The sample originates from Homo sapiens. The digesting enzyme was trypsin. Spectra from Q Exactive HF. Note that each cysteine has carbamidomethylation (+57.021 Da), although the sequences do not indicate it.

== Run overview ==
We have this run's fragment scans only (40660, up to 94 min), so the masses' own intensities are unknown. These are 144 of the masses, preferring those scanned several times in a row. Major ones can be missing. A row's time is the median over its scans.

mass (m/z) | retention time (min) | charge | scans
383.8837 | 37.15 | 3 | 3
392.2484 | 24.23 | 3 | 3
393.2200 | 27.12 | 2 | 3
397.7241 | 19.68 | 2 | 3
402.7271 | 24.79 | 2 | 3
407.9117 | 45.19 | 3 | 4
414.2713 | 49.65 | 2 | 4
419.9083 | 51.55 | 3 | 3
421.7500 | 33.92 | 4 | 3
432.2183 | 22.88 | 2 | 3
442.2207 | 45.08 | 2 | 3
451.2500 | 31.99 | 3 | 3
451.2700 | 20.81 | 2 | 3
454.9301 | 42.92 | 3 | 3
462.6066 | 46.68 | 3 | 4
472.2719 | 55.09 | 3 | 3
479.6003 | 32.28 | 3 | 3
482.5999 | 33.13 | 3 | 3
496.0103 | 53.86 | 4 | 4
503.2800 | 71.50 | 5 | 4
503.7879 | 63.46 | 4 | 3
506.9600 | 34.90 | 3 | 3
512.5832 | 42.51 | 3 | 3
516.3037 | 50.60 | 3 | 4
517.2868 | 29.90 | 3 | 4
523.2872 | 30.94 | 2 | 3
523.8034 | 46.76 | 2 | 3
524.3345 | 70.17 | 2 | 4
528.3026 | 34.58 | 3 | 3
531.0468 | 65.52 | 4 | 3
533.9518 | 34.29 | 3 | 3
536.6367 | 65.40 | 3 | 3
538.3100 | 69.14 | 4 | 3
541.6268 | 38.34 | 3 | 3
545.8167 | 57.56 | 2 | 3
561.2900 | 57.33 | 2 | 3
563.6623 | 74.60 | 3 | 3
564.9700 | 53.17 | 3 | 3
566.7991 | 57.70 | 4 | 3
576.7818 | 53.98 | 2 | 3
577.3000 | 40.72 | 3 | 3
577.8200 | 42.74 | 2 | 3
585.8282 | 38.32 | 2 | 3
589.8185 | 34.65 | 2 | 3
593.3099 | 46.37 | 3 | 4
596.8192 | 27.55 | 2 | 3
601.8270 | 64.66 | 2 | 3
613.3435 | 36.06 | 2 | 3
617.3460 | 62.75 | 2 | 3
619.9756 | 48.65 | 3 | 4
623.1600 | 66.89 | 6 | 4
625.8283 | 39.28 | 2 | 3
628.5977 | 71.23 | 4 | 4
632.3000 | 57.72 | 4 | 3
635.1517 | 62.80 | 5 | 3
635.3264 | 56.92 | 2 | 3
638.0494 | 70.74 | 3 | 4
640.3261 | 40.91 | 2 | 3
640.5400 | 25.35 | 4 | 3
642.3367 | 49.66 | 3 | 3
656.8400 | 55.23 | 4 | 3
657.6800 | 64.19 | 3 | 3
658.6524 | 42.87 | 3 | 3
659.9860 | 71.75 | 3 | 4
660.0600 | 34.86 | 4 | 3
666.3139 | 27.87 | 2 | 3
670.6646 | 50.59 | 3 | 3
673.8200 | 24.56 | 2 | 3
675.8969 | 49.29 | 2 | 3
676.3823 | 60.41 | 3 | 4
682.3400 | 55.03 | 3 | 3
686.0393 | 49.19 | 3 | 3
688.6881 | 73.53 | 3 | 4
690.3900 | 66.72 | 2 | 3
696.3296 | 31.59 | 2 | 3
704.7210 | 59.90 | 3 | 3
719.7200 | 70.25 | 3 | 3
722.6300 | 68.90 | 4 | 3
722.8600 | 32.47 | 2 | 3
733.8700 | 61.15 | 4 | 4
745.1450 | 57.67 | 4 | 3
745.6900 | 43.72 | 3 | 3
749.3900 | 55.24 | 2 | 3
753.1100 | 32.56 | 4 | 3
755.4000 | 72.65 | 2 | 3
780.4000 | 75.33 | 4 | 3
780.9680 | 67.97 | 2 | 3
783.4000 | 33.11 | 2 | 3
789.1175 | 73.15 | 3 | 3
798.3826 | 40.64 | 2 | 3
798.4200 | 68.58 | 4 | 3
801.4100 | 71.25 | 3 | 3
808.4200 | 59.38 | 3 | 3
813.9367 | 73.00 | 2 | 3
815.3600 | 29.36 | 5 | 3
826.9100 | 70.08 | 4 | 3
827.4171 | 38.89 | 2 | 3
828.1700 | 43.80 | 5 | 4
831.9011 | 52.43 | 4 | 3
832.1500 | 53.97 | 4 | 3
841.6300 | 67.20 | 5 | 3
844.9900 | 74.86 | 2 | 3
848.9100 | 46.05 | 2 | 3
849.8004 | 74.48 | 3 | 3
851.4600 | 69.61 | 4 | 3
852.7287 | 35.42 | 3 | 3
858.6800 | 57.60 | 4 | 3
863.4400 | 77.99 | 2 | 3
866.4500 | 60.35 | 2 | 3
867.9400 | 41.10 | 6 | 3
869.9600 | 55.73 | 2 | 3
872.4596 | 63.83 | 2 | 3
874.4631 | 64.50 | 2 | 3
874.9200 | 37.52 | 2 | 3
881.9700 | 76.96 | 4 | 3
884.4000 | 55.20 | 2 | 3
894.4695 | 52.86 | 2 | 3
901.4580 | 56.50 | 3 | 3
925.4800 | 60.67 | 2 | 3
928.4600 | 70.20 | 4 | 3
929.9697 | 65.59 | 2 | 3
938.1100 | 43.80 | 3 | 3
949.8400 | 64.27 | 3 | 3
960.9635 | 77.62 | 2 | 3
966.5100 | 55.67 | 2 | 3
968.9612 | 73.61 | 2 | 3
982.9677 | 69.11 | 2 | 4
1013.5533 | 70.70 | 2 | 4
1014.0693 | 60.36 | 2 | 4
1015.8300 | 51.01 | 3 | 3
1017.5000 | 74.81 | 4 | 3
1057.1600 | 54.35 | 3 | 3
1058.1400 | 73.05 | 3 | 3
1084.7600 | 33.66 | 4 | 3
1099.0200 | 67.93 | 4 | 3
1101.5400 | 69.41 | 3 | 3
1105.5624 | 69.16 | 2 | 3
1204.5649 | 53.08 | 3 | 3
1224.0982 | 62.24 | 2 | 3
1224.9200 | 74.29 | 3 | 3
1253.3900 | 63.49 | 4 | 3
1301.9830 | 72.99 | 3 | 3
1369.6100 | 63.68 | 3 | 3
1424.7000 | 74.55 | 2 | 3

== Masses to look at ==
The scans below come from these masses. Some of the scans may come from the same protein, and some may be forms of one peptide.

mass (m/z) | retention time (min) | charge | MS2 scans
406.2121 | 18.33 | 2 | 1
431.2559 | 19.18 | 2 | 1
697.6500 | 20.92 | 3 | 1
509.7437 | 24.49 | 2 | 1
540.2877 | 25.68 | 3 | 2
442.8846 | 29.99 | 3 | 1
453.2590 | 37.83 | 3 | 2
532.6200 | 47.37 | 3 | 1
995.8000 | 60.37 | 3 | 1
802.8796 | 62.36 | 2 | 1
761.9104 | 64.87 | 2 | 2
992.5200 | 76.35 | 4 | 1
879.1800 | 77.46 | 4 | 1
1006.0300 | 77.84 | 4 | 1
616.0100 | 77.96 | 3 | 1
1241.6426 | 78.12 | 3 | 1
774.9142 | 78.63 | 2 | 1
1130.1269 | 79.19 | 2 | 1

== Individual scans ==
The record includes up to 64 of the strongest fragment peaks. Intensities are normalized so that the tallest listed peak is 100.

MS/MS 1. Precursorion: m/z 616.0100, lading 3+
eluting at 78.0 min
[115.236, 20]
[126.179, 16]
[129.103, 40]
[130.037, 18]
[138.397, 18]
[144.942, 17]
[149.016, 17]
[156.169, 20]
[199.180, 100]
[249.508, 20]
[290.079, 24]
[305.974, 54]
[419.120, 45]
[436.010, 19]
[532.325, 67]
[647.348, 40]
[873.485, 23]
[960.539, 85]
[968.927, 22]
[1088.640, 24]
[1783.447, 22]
Fragment assignments: a2 at 199.180, y8 at 960.539, y4 at 532.325, int(CEE) at 419.120, y5 at 647.348, int(CE) at 290.079, y9 at 1088.640
Sequence: LLCEELKSLLDFLPR
Reliability: very likely, 90%

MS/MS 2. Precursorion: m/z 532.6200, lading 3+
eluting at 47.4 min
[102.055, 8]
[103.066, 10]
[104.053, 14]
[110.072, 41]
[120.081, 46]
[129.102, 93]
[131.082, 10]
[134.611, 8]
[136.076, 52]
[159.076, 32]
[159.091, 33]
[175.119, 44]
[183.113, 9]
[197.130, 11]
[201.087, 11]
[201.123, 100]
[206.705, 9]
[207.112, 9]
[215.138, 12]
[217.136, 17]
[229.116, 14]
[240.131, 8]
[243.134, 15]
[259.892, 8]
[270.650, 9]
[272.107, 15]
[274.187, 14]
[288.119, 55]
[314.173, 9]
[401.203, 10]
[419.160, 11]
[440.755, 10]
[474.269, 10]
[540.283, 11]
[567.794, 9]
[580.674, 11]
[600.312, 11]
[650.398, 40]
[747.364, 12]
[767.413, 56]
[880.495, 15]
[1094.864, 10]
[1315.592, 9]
Fragment assignments: a2 at 201.123, y7 at 767.413, y1 at 175.119, imm(H) at 110.072, imm(W) at 159.091, y8 at 880.495, y2 at 274.187, b2 at 229.116, y4 at 540.283, y8^2+ at 440.755, y4^2+ at 270.650, imm(E) at 102.055
Sequence: DLGWDKIGGLHEVR picked at isotope +1
Reliability: likely, 80%

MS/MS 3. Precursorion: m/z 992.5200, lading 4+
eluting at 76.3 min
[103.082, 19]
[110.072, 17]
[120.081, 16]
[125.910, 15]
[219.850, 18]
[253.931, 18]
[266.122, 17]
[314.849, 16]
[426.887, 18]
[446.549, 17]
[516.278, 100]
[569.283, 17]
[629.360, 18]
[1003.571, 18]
Fragment assignments: y5 at 516.278, y9 at 1003.571, y6 at 629.360, imm(H) at 110.072, imm(F) at 120.081
Sequence: EACITLGHLSSVLGNKFDHGAEAIMPTIFNLIPNSAK picked at isotope +1
Reliability: toss-up, 50%
Also possible: EACITLGHLSSVLGN(+0.98)KFDHGAEAIMPTIFNLIPNSAK [long shot, 5%]
Deamidation and a 13C precursor both add about 1 Da.

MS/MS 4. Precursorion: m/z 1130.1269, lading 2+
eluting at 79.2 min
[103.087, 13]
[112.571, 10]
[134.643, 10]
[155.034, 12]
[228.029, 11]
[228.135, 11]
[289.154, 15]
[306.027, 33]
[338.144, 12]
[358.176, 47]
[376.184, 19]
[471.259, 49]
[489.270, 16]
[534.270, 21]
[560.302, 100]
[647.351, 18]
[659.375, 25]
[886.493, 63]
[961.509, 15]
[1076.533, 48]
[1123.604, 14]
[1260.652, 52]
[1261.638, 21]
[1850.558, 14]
Fragment assignments: b5 at 560.302, b8 at 886.493, y12 at 1260.652, b4-H2O at 471.259, y10 at 1076.533, b3-H2O at 358.176, b6 at 659.375, y5 at 534.270, b3 at 376.184, y6 at 647.351, b4 at 489.270, b2 at 289.154, y9 at 961.509, int(NL) at 228.135
Sequence: (+42.01)-VFSLAVNLIAIDSQVLCGAVK
Reliability: very likely, 90%

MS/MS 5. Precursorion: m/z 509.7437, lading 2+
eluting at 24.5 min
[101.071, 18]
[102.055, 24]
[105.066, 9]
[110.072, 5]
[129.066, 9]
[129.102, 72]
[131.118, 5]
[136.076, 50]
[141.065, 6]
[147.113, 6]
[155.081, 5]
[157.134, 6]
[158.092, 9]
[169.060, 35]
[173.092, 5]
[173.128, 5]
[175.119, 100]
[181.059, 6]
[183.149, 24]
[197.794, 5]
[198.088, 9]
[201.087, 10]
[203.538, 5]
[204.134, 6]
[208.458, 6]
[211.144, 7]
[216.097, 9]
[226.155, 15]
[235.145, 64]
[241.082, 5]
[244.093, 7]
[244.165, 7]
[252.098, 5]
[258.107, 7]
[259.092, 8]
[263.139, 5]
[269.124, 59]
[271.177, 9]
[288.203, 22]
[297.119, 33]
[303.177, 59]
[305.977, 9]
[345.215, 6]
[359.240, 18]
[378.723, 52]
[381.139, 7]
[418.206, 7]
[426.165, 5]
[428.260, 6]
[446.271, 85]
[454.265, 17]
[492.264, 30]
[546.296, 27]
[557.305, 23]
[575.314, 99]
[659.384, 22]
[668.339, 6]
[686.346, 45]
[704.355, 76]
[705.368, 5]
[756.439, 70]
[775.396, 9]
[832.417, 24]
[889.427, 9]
Fragment assignments: y1 at 175.119, y5 at 575.314, y4 at 446.271, y6 at 704.355, y6-H2O at 686.346, b2-H2O at 169.060, b4-H2O at 297.119, a1 at 102.055, y8 at 832.417, y5-H2O at 557.305, y2 at 288.203, y3 at 359.240, int(GA-CO) at 101.071, int(AE) at 201.087, a3 at 216.097, y2-NH3 at 271.177, y1-NH3 at 158.092, int(GA) at 129.066, y7 at 775.396, int(EE) at 259.092, int(GAE) at 258.107, b3 at 244.093, y4-H2O at 428.260, int(EE-H2O) at 241.082, b5-H2O at 426.165, int(AE-CO) at 173.092
Sequence: EGGAEESAIR
Reliability: near certain, 99%

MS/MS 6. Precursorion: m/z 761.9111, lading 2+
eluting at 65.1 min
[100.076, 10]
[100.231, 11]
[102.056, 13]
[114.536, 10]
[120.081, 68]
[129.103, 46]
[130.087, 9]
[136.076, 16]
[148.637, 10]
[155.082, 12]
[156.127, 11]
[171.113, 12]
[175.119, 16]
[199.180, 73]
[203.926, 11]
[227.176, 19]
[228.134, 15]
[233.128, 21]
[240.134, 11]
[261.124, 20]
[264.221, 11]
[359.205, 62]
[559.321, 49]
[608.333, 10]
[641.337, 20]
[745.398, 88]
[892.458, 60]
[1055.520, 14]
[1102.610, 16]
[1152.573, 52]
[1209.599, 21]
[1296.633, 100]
Fragment assignments: y11 at 1296.633, y6 at 745.398, a2 at 199.180, imm(F) at 120.081, y3 at 359.205, y7 at 892.458, y9 at 1152.573, y5 at 559.321, y10 at 1209.599, int(PY-CO) at 233.128, int(PY) at 261.124, b2 at 227.176, y1 at 175.119, imm(Y) at 136.076, y8 at 1055.520, int(GP) at 155.082
Sequence: LLSGPYFWSLPSR
Reliability: very likely, 90%

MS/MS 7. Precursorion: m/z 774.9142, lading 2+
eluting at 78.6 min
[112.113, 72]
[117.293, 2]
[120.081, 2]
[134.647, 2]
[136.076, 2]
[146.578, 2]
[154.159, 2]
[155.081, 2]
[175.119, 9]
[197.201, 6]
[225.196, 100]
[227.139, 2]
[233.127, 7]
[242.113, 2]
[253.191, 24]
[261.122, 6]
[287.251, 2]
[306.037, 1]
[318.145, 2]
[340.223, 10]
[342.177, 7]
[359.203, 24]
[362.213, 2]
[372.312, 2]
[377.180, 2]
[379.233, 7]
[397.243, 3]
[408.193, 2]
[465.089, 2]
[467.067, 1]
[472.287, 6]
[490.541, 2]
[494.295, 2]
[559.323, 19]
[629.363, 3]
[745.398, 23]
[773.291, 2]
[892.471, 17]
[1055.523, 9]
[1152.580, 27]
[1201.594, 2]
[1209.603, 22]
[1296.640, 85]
Relative to scan 6, this peptide measures about 26.01 Da heavier. The peaks in common include that scan's y3, y5, y6, y7, y8, y9, y10 and y11.
Fragment assignments: a2 at 225.196, y11 at 1296.640, a1 at 112.113, y9 at 1152.580, b2 at 253.191, y3 at 359.203, y6 at 745.398, y10 at 1209.603, y5 at 559.323, y7 at 892.471, b3 at 340.223, y1 at 175.119, y8 at 1055.523, b4-H2O at 379.233, y3-NH3 at 342.177, int(PY-CO) at 233.127, y4 at 472.287, int(PY) at 261.122, b4 at 397.243, b5 at 494.295, int(PYF) at 408.193, int(SGP) at 242.113, imm(Y) at 136.076, imm(F) at 120.081, int(GP) at 155.081, int(GPY) at 318.145
Sequence: (+26.02)-LLSGPYFWSLPSR
Reliability: very likely, 85%

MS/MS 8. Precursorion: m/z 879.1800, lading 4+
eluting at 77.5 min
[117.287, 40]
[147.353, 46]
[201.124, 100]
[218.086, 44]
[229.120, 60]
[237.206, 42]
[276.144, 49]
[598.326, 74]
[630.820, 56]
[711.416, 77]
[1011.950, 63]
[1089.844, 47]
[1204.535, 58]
Fragment assignments: a2 at 201.124, b6 at 711.416, b5 at 598.326, y18^2+ at 1011.950, b2 at 229.120, y10 at 1204.535, b13-H2O^2+ at 630.820
Sequence: DLVNRLPGGN(+0.98)GPSVLSDETMAAICCALHEVTSK picked at isotope +1
Reliability: long shot, 35%
Also possible: DLVNRLPGGNGPSVLSDETMAAICCALHEVTSK picked at isotope +2 [long shot, 25%]
Deamidation and a 13C precursor both add about 1 Da.

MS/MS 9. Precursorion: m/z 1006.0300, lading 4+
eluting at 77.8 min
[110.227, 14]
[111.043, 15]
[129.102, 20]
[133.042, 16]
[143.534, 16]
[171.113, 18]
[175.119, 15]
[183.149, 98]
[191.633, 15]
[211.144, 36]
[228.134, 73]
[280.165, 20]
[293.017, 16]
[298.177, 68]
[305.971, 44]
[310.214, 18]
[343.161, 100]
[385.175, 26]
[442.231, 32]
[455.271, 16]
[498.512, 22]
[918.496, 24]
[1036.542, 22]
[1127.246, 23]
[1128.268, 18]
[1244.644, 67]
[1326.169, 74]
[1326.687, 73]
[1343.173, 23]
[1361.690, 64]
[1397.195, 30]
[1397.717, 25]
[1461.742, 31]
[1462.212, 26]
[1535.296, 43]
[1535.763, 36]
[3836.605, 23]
Fragment assignments: b3 at 343.161, int(PI-CO) at 183.149, y23^2+ at 1326.169, b2 at 228.134, int(ISP) at 298.177, y22^2+ at 1244.644, y24^2+ at 1361.690, y27^2+ at 1535.296, int(PI) at 211.144, b4 at 442.231, y26^2+ at 1461.742, y16^2+ at 918.496, y18^2+ at 1036.542, int(ISP-H2O) at 280.165, int(PIV) at 310.214, y1 at 175.119
Sequence: VQDVISPIVFEAAYSLSEHVTGEEERELPPLTPVLR picked at isotope +1
Reliability: very likely, 90%

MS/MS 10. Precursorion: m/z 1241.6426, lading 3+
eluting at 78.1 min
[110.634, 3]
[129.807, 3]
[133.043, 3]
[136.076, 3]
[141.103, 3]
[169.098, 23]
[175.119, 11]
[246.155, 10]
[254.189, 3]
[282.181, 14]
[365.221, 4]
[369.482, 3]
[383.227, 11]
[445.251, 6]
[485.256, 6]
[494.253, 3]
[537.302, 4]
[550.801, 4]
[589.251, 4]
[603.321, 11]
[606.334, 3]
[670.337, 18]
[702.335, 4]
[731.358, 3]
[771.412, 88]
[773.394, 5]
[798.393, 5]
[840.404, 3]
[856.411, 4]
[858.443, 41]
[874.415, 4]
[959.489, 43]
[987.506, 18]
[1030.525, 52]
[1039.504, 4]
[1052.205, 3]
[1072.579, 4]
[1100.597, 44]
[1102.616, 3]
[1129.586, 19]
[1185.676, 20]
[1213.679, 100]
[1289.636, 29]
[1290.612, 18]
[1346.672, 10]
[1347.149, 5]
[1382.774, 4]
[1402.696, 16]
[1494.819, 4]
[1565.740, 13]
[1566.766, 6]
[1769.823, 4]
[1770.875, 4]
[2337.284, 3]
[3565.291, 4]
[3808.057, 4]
Fragment assignments: b11 at 1213.679, y8 at 771.412, y11 at 1030.525, b10 at 1100.597, y10 at 959.489, y9 at 858.443, y13 at 1289.636, int(PA) at 169.098, a11 at 1185.676, y12 at 1129.586, b9 at 987.506, y14 at 1402.696, int(IPA) at 282.181, y1 at 175.119, y6 at 603.321, int(PAIT) at 383.227, y2 at 246.155, b9-H2O^2+ at 485.256, y4 at 445.251, b7 at 773.394, b6 at 702.335, b8 at 874.415, b10^2+ at 550.801, b8-H2O at 856.411, b5 at 589.251, imm(Y) at 136.076, b9^2+ at 494.253, int(PA-CO) at 141.103, imm(C(cam)) at 133.043
Sequence: SERTDIATLLIPAITTADAGFYLCVATSPAGTAQAR
Reliability: near certain, 99%

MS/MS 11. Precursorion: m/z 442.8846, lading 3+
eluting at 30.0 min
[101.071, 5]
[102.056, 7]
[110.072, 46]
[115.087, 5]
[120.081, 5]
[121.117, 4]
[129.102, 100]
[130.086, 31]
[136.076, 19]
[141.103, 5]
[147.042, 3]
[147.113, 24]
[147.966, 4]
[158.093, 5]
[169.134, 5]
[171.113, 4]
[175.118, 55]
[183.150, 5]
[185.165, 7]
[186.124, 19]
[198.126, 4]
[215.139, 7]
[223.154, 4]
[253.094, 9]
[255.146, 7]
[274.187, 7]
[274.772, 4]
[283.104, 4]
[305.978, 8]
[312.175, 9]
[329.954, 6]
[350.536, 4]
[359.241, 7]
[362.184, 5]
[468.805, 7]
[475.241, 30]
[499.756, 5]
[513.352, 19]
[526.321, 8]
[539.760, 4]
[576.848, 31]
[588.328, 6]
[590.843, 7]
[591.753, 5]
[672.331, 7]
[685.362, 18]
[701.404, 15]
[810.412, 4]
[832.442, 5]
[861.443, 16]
Fragment assignments: y1 at 175.118, imm(H) at 110.072, y3 at 475.241, a2 at 186.124, imm(Y) at 136.076, y6 at 861.443, y5 at 701.404, y2 at 312.175, y4 at 588.328, y7^2+ at 499.756, y1-NH3 at 158.093
Sequence: NVDHCLLYHR
Reliability: near certain, 99%

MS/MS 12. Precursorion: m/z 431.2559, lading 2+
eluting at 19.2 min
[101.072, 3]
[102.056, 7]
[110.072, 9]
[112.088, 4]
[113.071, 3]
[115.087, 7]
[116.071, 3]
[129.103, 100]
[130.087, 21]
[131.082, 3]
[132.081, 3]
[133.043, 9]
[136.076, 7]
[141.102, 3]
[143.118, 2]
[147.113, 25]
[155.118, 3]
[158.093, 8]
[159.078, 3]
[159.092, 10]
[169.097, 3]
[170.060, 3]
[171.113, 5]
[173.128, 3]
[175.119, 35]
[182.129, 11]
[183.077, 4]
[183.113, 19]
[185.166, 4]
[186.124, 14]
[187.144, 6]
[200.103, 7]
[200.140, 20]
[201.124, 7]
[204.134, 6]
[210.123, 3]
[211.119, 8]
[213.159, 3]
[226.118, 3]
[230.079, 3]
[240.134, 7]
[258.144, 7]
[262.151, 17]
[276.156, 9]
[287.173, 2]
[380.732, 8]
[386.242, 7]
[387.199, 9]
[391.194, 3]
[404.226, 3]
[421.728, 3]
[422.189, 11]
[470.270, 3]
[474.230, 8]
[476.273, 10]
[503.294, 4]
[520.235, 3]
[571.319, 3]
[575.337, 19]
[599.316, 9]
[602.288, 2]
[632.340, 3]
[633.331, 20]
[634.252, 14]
Fragment assignments: y1-H2O at 129.103, y1 at 147.113, y1-NH3 at 130.087, y5 at 575.337, y4 at 476.273, y2 at 276.156, y7^2+ at 380.732, imm(E) at 102.056, y2-H2O at 258.144, b4 at 386.242, a2 at 131.082, b2 at 159.078, b3 at 287.173
Sequence: TGKVTVEK
Reliability: near certain, 99%

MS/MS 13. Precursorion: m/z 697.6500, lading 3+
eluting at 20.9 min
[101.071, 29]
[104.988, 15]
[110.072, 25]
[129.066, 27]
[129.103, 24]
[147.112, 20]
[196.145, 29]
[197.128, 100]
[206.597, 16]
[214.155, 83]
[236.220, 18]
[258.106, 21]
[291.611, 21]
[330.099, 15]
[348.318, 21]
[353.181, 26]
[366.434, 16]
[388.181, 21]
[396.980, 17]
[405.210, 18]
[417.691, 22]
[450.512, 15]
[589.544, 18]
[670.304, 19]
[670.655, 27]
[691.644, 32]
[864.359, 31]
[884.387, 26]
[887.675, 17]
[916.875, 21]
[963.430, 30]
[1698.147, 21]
Fragment assignments: none made
Sequence: unknown

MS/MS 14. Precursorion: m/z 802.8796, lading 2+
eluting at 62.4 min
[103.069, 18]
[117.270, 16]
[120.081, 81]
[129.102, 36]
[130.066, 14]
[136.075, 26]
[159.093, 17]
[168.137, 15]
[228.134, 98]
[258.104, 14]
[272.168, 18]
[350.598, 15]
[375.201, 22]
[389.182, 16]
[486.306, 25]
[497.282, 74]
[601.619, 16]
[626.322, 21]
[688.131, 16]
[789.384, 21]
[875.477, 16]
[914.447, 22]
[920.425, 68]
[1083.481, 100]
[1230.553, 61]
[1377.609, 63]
Fragment assignments: y9 at 1083.481, b2 at 228.134, imm(F) at 120.081, y5 at 497.282, y8 at 920.425, y11 at 1377.609, y10 at 1230.553, imm(Y) at 136.075, b3 at 375.201, y7 at 789.384, y6 at 626.322, y2 at 272.168
Sequence: INFFYMYEGPAPR
Reliability: near certain, 99%

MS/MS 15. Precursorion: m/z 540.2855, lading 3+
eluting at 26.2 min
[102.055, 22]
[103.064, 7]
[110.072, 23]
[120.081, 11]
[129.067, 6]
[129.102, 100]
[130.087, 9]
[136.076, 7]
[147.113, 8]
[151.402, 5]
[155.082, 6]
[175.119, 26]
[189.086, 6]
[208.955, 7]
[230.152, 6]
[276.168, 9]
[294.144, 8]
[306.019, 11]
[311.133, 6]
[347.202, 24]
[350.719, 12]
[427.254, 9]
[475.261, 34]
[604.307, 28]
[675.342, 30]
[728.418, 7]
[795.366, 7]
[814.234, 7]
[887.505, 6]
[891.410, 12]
Fragment assignments: y4 at 475.261, y6 at 675.342, y5 at 604.307, y1 at 175.119, y3 at 347.202, imm(E) at 102.055, y8 at 891.410, y2 at 276.168, y5-NH3^2+ at 294.144, b6 at 728.418, b2 at 230.152
Sequence: TKKQELSEAEQATR
Reliability: near certain, 99%

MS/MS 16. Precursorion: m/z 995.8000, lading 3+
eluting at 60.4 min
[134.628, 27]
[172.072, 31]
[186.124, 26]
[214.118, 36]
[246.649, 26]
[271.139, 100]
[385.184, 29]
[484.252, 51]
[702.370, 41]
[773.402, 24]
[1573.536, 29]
Fragment assignments: b3 at 271.139, b5 at 484.252, y6 at 702.370, int(VN) at 214.118, b2 at 172.072, b4 at 385.184, int(VN-CO) at 186.124, y7 at 773.402
Sequence: NGVNVVSGPIFDYNYDGHFDAPDEITK picked at isotope +2
Reliability: toss-up, 55%
Also possible: NGVNVVSGPIFDYN(+0.98)YDGHFDAPDEITK picked at isotope +1 [long shot, 5%]
Deamidation and a 13C precursor both add about 1 Da.

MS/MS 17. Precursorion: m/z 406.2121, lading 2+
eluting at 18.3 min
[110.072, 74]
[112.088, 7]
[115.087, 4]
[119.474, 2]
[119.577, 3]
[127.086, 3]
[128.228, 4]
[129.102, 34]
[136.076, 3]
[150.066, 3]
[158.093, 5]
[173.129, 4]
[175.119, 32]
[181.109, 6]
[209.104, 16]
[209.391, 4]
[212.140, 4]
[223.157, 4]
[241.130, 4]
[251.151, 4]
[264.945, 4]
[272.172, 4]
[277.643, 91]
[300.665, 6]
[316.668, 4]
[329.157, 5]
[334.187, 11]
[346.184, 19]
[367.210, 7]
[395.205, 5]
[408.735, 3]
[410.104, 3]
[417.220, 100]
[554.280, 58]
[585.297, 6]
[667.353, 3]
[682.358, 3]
Fragment assignments: y4 at 417.220, y5^2+ at 277.643, imm(H) at 110.072, y5 at 554.280, y1 at 175.119, y3 at 346.184, int(HA) at 209.104, y6^2+ at 334.187, imm(R-NH3) at 112.088, a4 at 367.210, int(HA-CO) at 181.109, y1-NH3 at 158.093, b4 at 395.205, y3-NH3 at 329.157, int(LH-CO) at 223.157, int(LH) at 251.151
Sequence: GSLHANGR
Reliability: near certain, 99%

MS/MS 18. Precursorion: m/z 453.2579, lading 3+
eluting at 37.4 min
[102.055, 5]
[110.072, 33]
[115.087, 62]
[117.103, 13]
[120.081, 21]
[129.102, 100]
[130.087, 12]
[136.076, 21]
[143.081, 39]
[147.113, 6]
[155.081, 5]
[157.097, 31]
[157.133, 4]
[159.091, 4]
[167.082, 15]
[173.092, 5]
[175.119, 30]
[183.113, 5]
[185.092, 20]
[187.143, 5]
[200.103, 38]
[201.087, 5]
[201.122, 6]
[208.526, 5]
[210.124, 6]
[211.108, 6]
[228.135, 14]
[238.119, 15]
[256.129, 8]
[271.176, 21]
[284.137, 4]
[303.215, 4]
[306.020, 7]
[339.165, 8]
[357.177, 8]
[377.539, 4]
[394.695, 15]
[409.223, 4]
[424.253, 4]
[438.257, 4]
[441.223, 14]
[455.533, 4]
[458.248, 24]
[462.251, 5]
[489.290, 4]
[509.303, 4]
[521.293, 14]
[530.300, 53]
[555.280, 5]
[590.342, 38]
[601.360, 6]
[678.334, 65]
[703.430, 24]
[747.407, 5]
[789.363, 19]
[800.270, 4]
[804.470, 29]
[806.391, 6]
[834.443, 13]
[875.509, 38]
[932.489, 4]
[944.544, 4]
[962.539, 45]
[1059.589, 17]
Fragment assignments: y1-H2O at 129.102, a2 at 115.087, y9^2+ at 530.300, y8 at 962.539, b2 at 143.081, y4 at 590.342, b3 at 200.103, y7 at 875.509, int(GV) at 157.097, y6 at 804.470, y5 at 703.430, int(PS) at 185.092, y9 at 1059.589, int(PS-H2O) at 167.082, int(PSA-H2O) at 238.119, int(AGV) at 228.135, y9-H2O^2+ at 521.293, y1-NH3 at 130.087, int(PSAT) at 357.177, int(PSA) at 256.129, y1 at 147.113, int(AT) at 173.092, int(AT-H2O) at 155.081, y3 at 489.290, y7^2+ at 438.257, imm(W) at 159.091, y2 at 303.215
Sequence: AAGVPSATITWRK
Reliability: near certain, 99%

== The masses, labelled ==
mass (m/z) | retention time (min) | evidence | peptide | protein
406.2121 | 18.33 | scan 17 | GSLHANGR | CP
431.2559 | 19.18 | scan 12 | TGKVTVEK | PLEC
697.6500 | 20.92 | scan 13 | unknown | -
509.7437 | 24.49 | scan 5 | EGGAEESAIR | SEC24C
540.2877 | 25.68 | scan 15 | TKKQELSEAEQATR | C3
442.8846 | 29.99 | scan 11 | NVDHCLLYHR | ENPP3
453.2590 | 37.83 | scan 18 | AAGVPSATITWRK | HSPG2
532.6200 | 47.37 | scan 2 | DLGWDKIGGLHEVR picked at isotope +1 (uncertain) | PEX1, if the peptide is right
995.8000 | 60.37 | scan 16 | NGVNVVSGPIFDYNYDGHFDAPDEITK picked at isotope +2 (uncertain) | ENPP3, if the peptide is right
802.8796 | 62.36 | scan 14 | INFFYMYEGPAPR | ENPP3
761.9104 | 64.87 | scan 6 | LLSGPYFWSLPSR | HSPG2
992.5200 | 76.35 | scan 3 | EACITLGHLSSVLGNKFDHGAEAIMPTIFNLIPNSAK picked at isotope +1 (uncertain) | CLASP1, if the peptide is right
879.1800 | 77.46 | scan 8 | DLVNRLPGGN(+0.98)GPSVLSDETMAAICCALHEVTSK picked at isotope +1 (only a guess) | PKP4, if the peptide is right
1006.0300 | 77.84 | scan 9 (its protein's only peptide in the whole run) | VQDVISPIVFEAAYSLSEHVTGEEERELPPLTPVLR picked at isotope +1 | ITGA9 (rests on one peptide)
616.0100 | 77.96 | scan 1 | LLCEELKSLLDFLPR | SEC24C
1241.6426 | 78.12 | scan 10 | SERTDIATLLIPAITTADAGFYLCVATSPAGTAQAR | HSPG2
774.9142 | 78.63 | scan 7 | (+26.02)-LLSGPYFWSLPSR | HSPG2
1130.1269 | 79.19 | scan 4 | (+42.01)-VFSLAVNLIAIDSQVLCGAVK | C3

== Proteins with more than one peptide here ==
- Scans 1 and 5: 2 peptides of Protein transport protein Sec24C (SEC24C, P53992). These scans cover residues 522-546 of its 1094 residues.
- Scans 4 and 15: 2 peptides of Complement C3 (C3, P01024). These scans cover residues 426-439 and 1085-1105 of its 1663 residues.
- Scans 6, 7, 10 and 18: 3 peptides of Basement membrane-specific heparan sulfate proteoglycan core protein (HSPG2, P98160). These scans cover residues 984-996, 1979-1991 and 2002-2037 of its 4391 residues.
- Scans 11 and 14: 2 peptides of Ectonucleotide pyrophosphatase/phosphodiesterase family member 3 (ENPP3, O14638). These scans cover residues 393-405 and 619-628 of its 875 residues. Scan 16 may belong here too.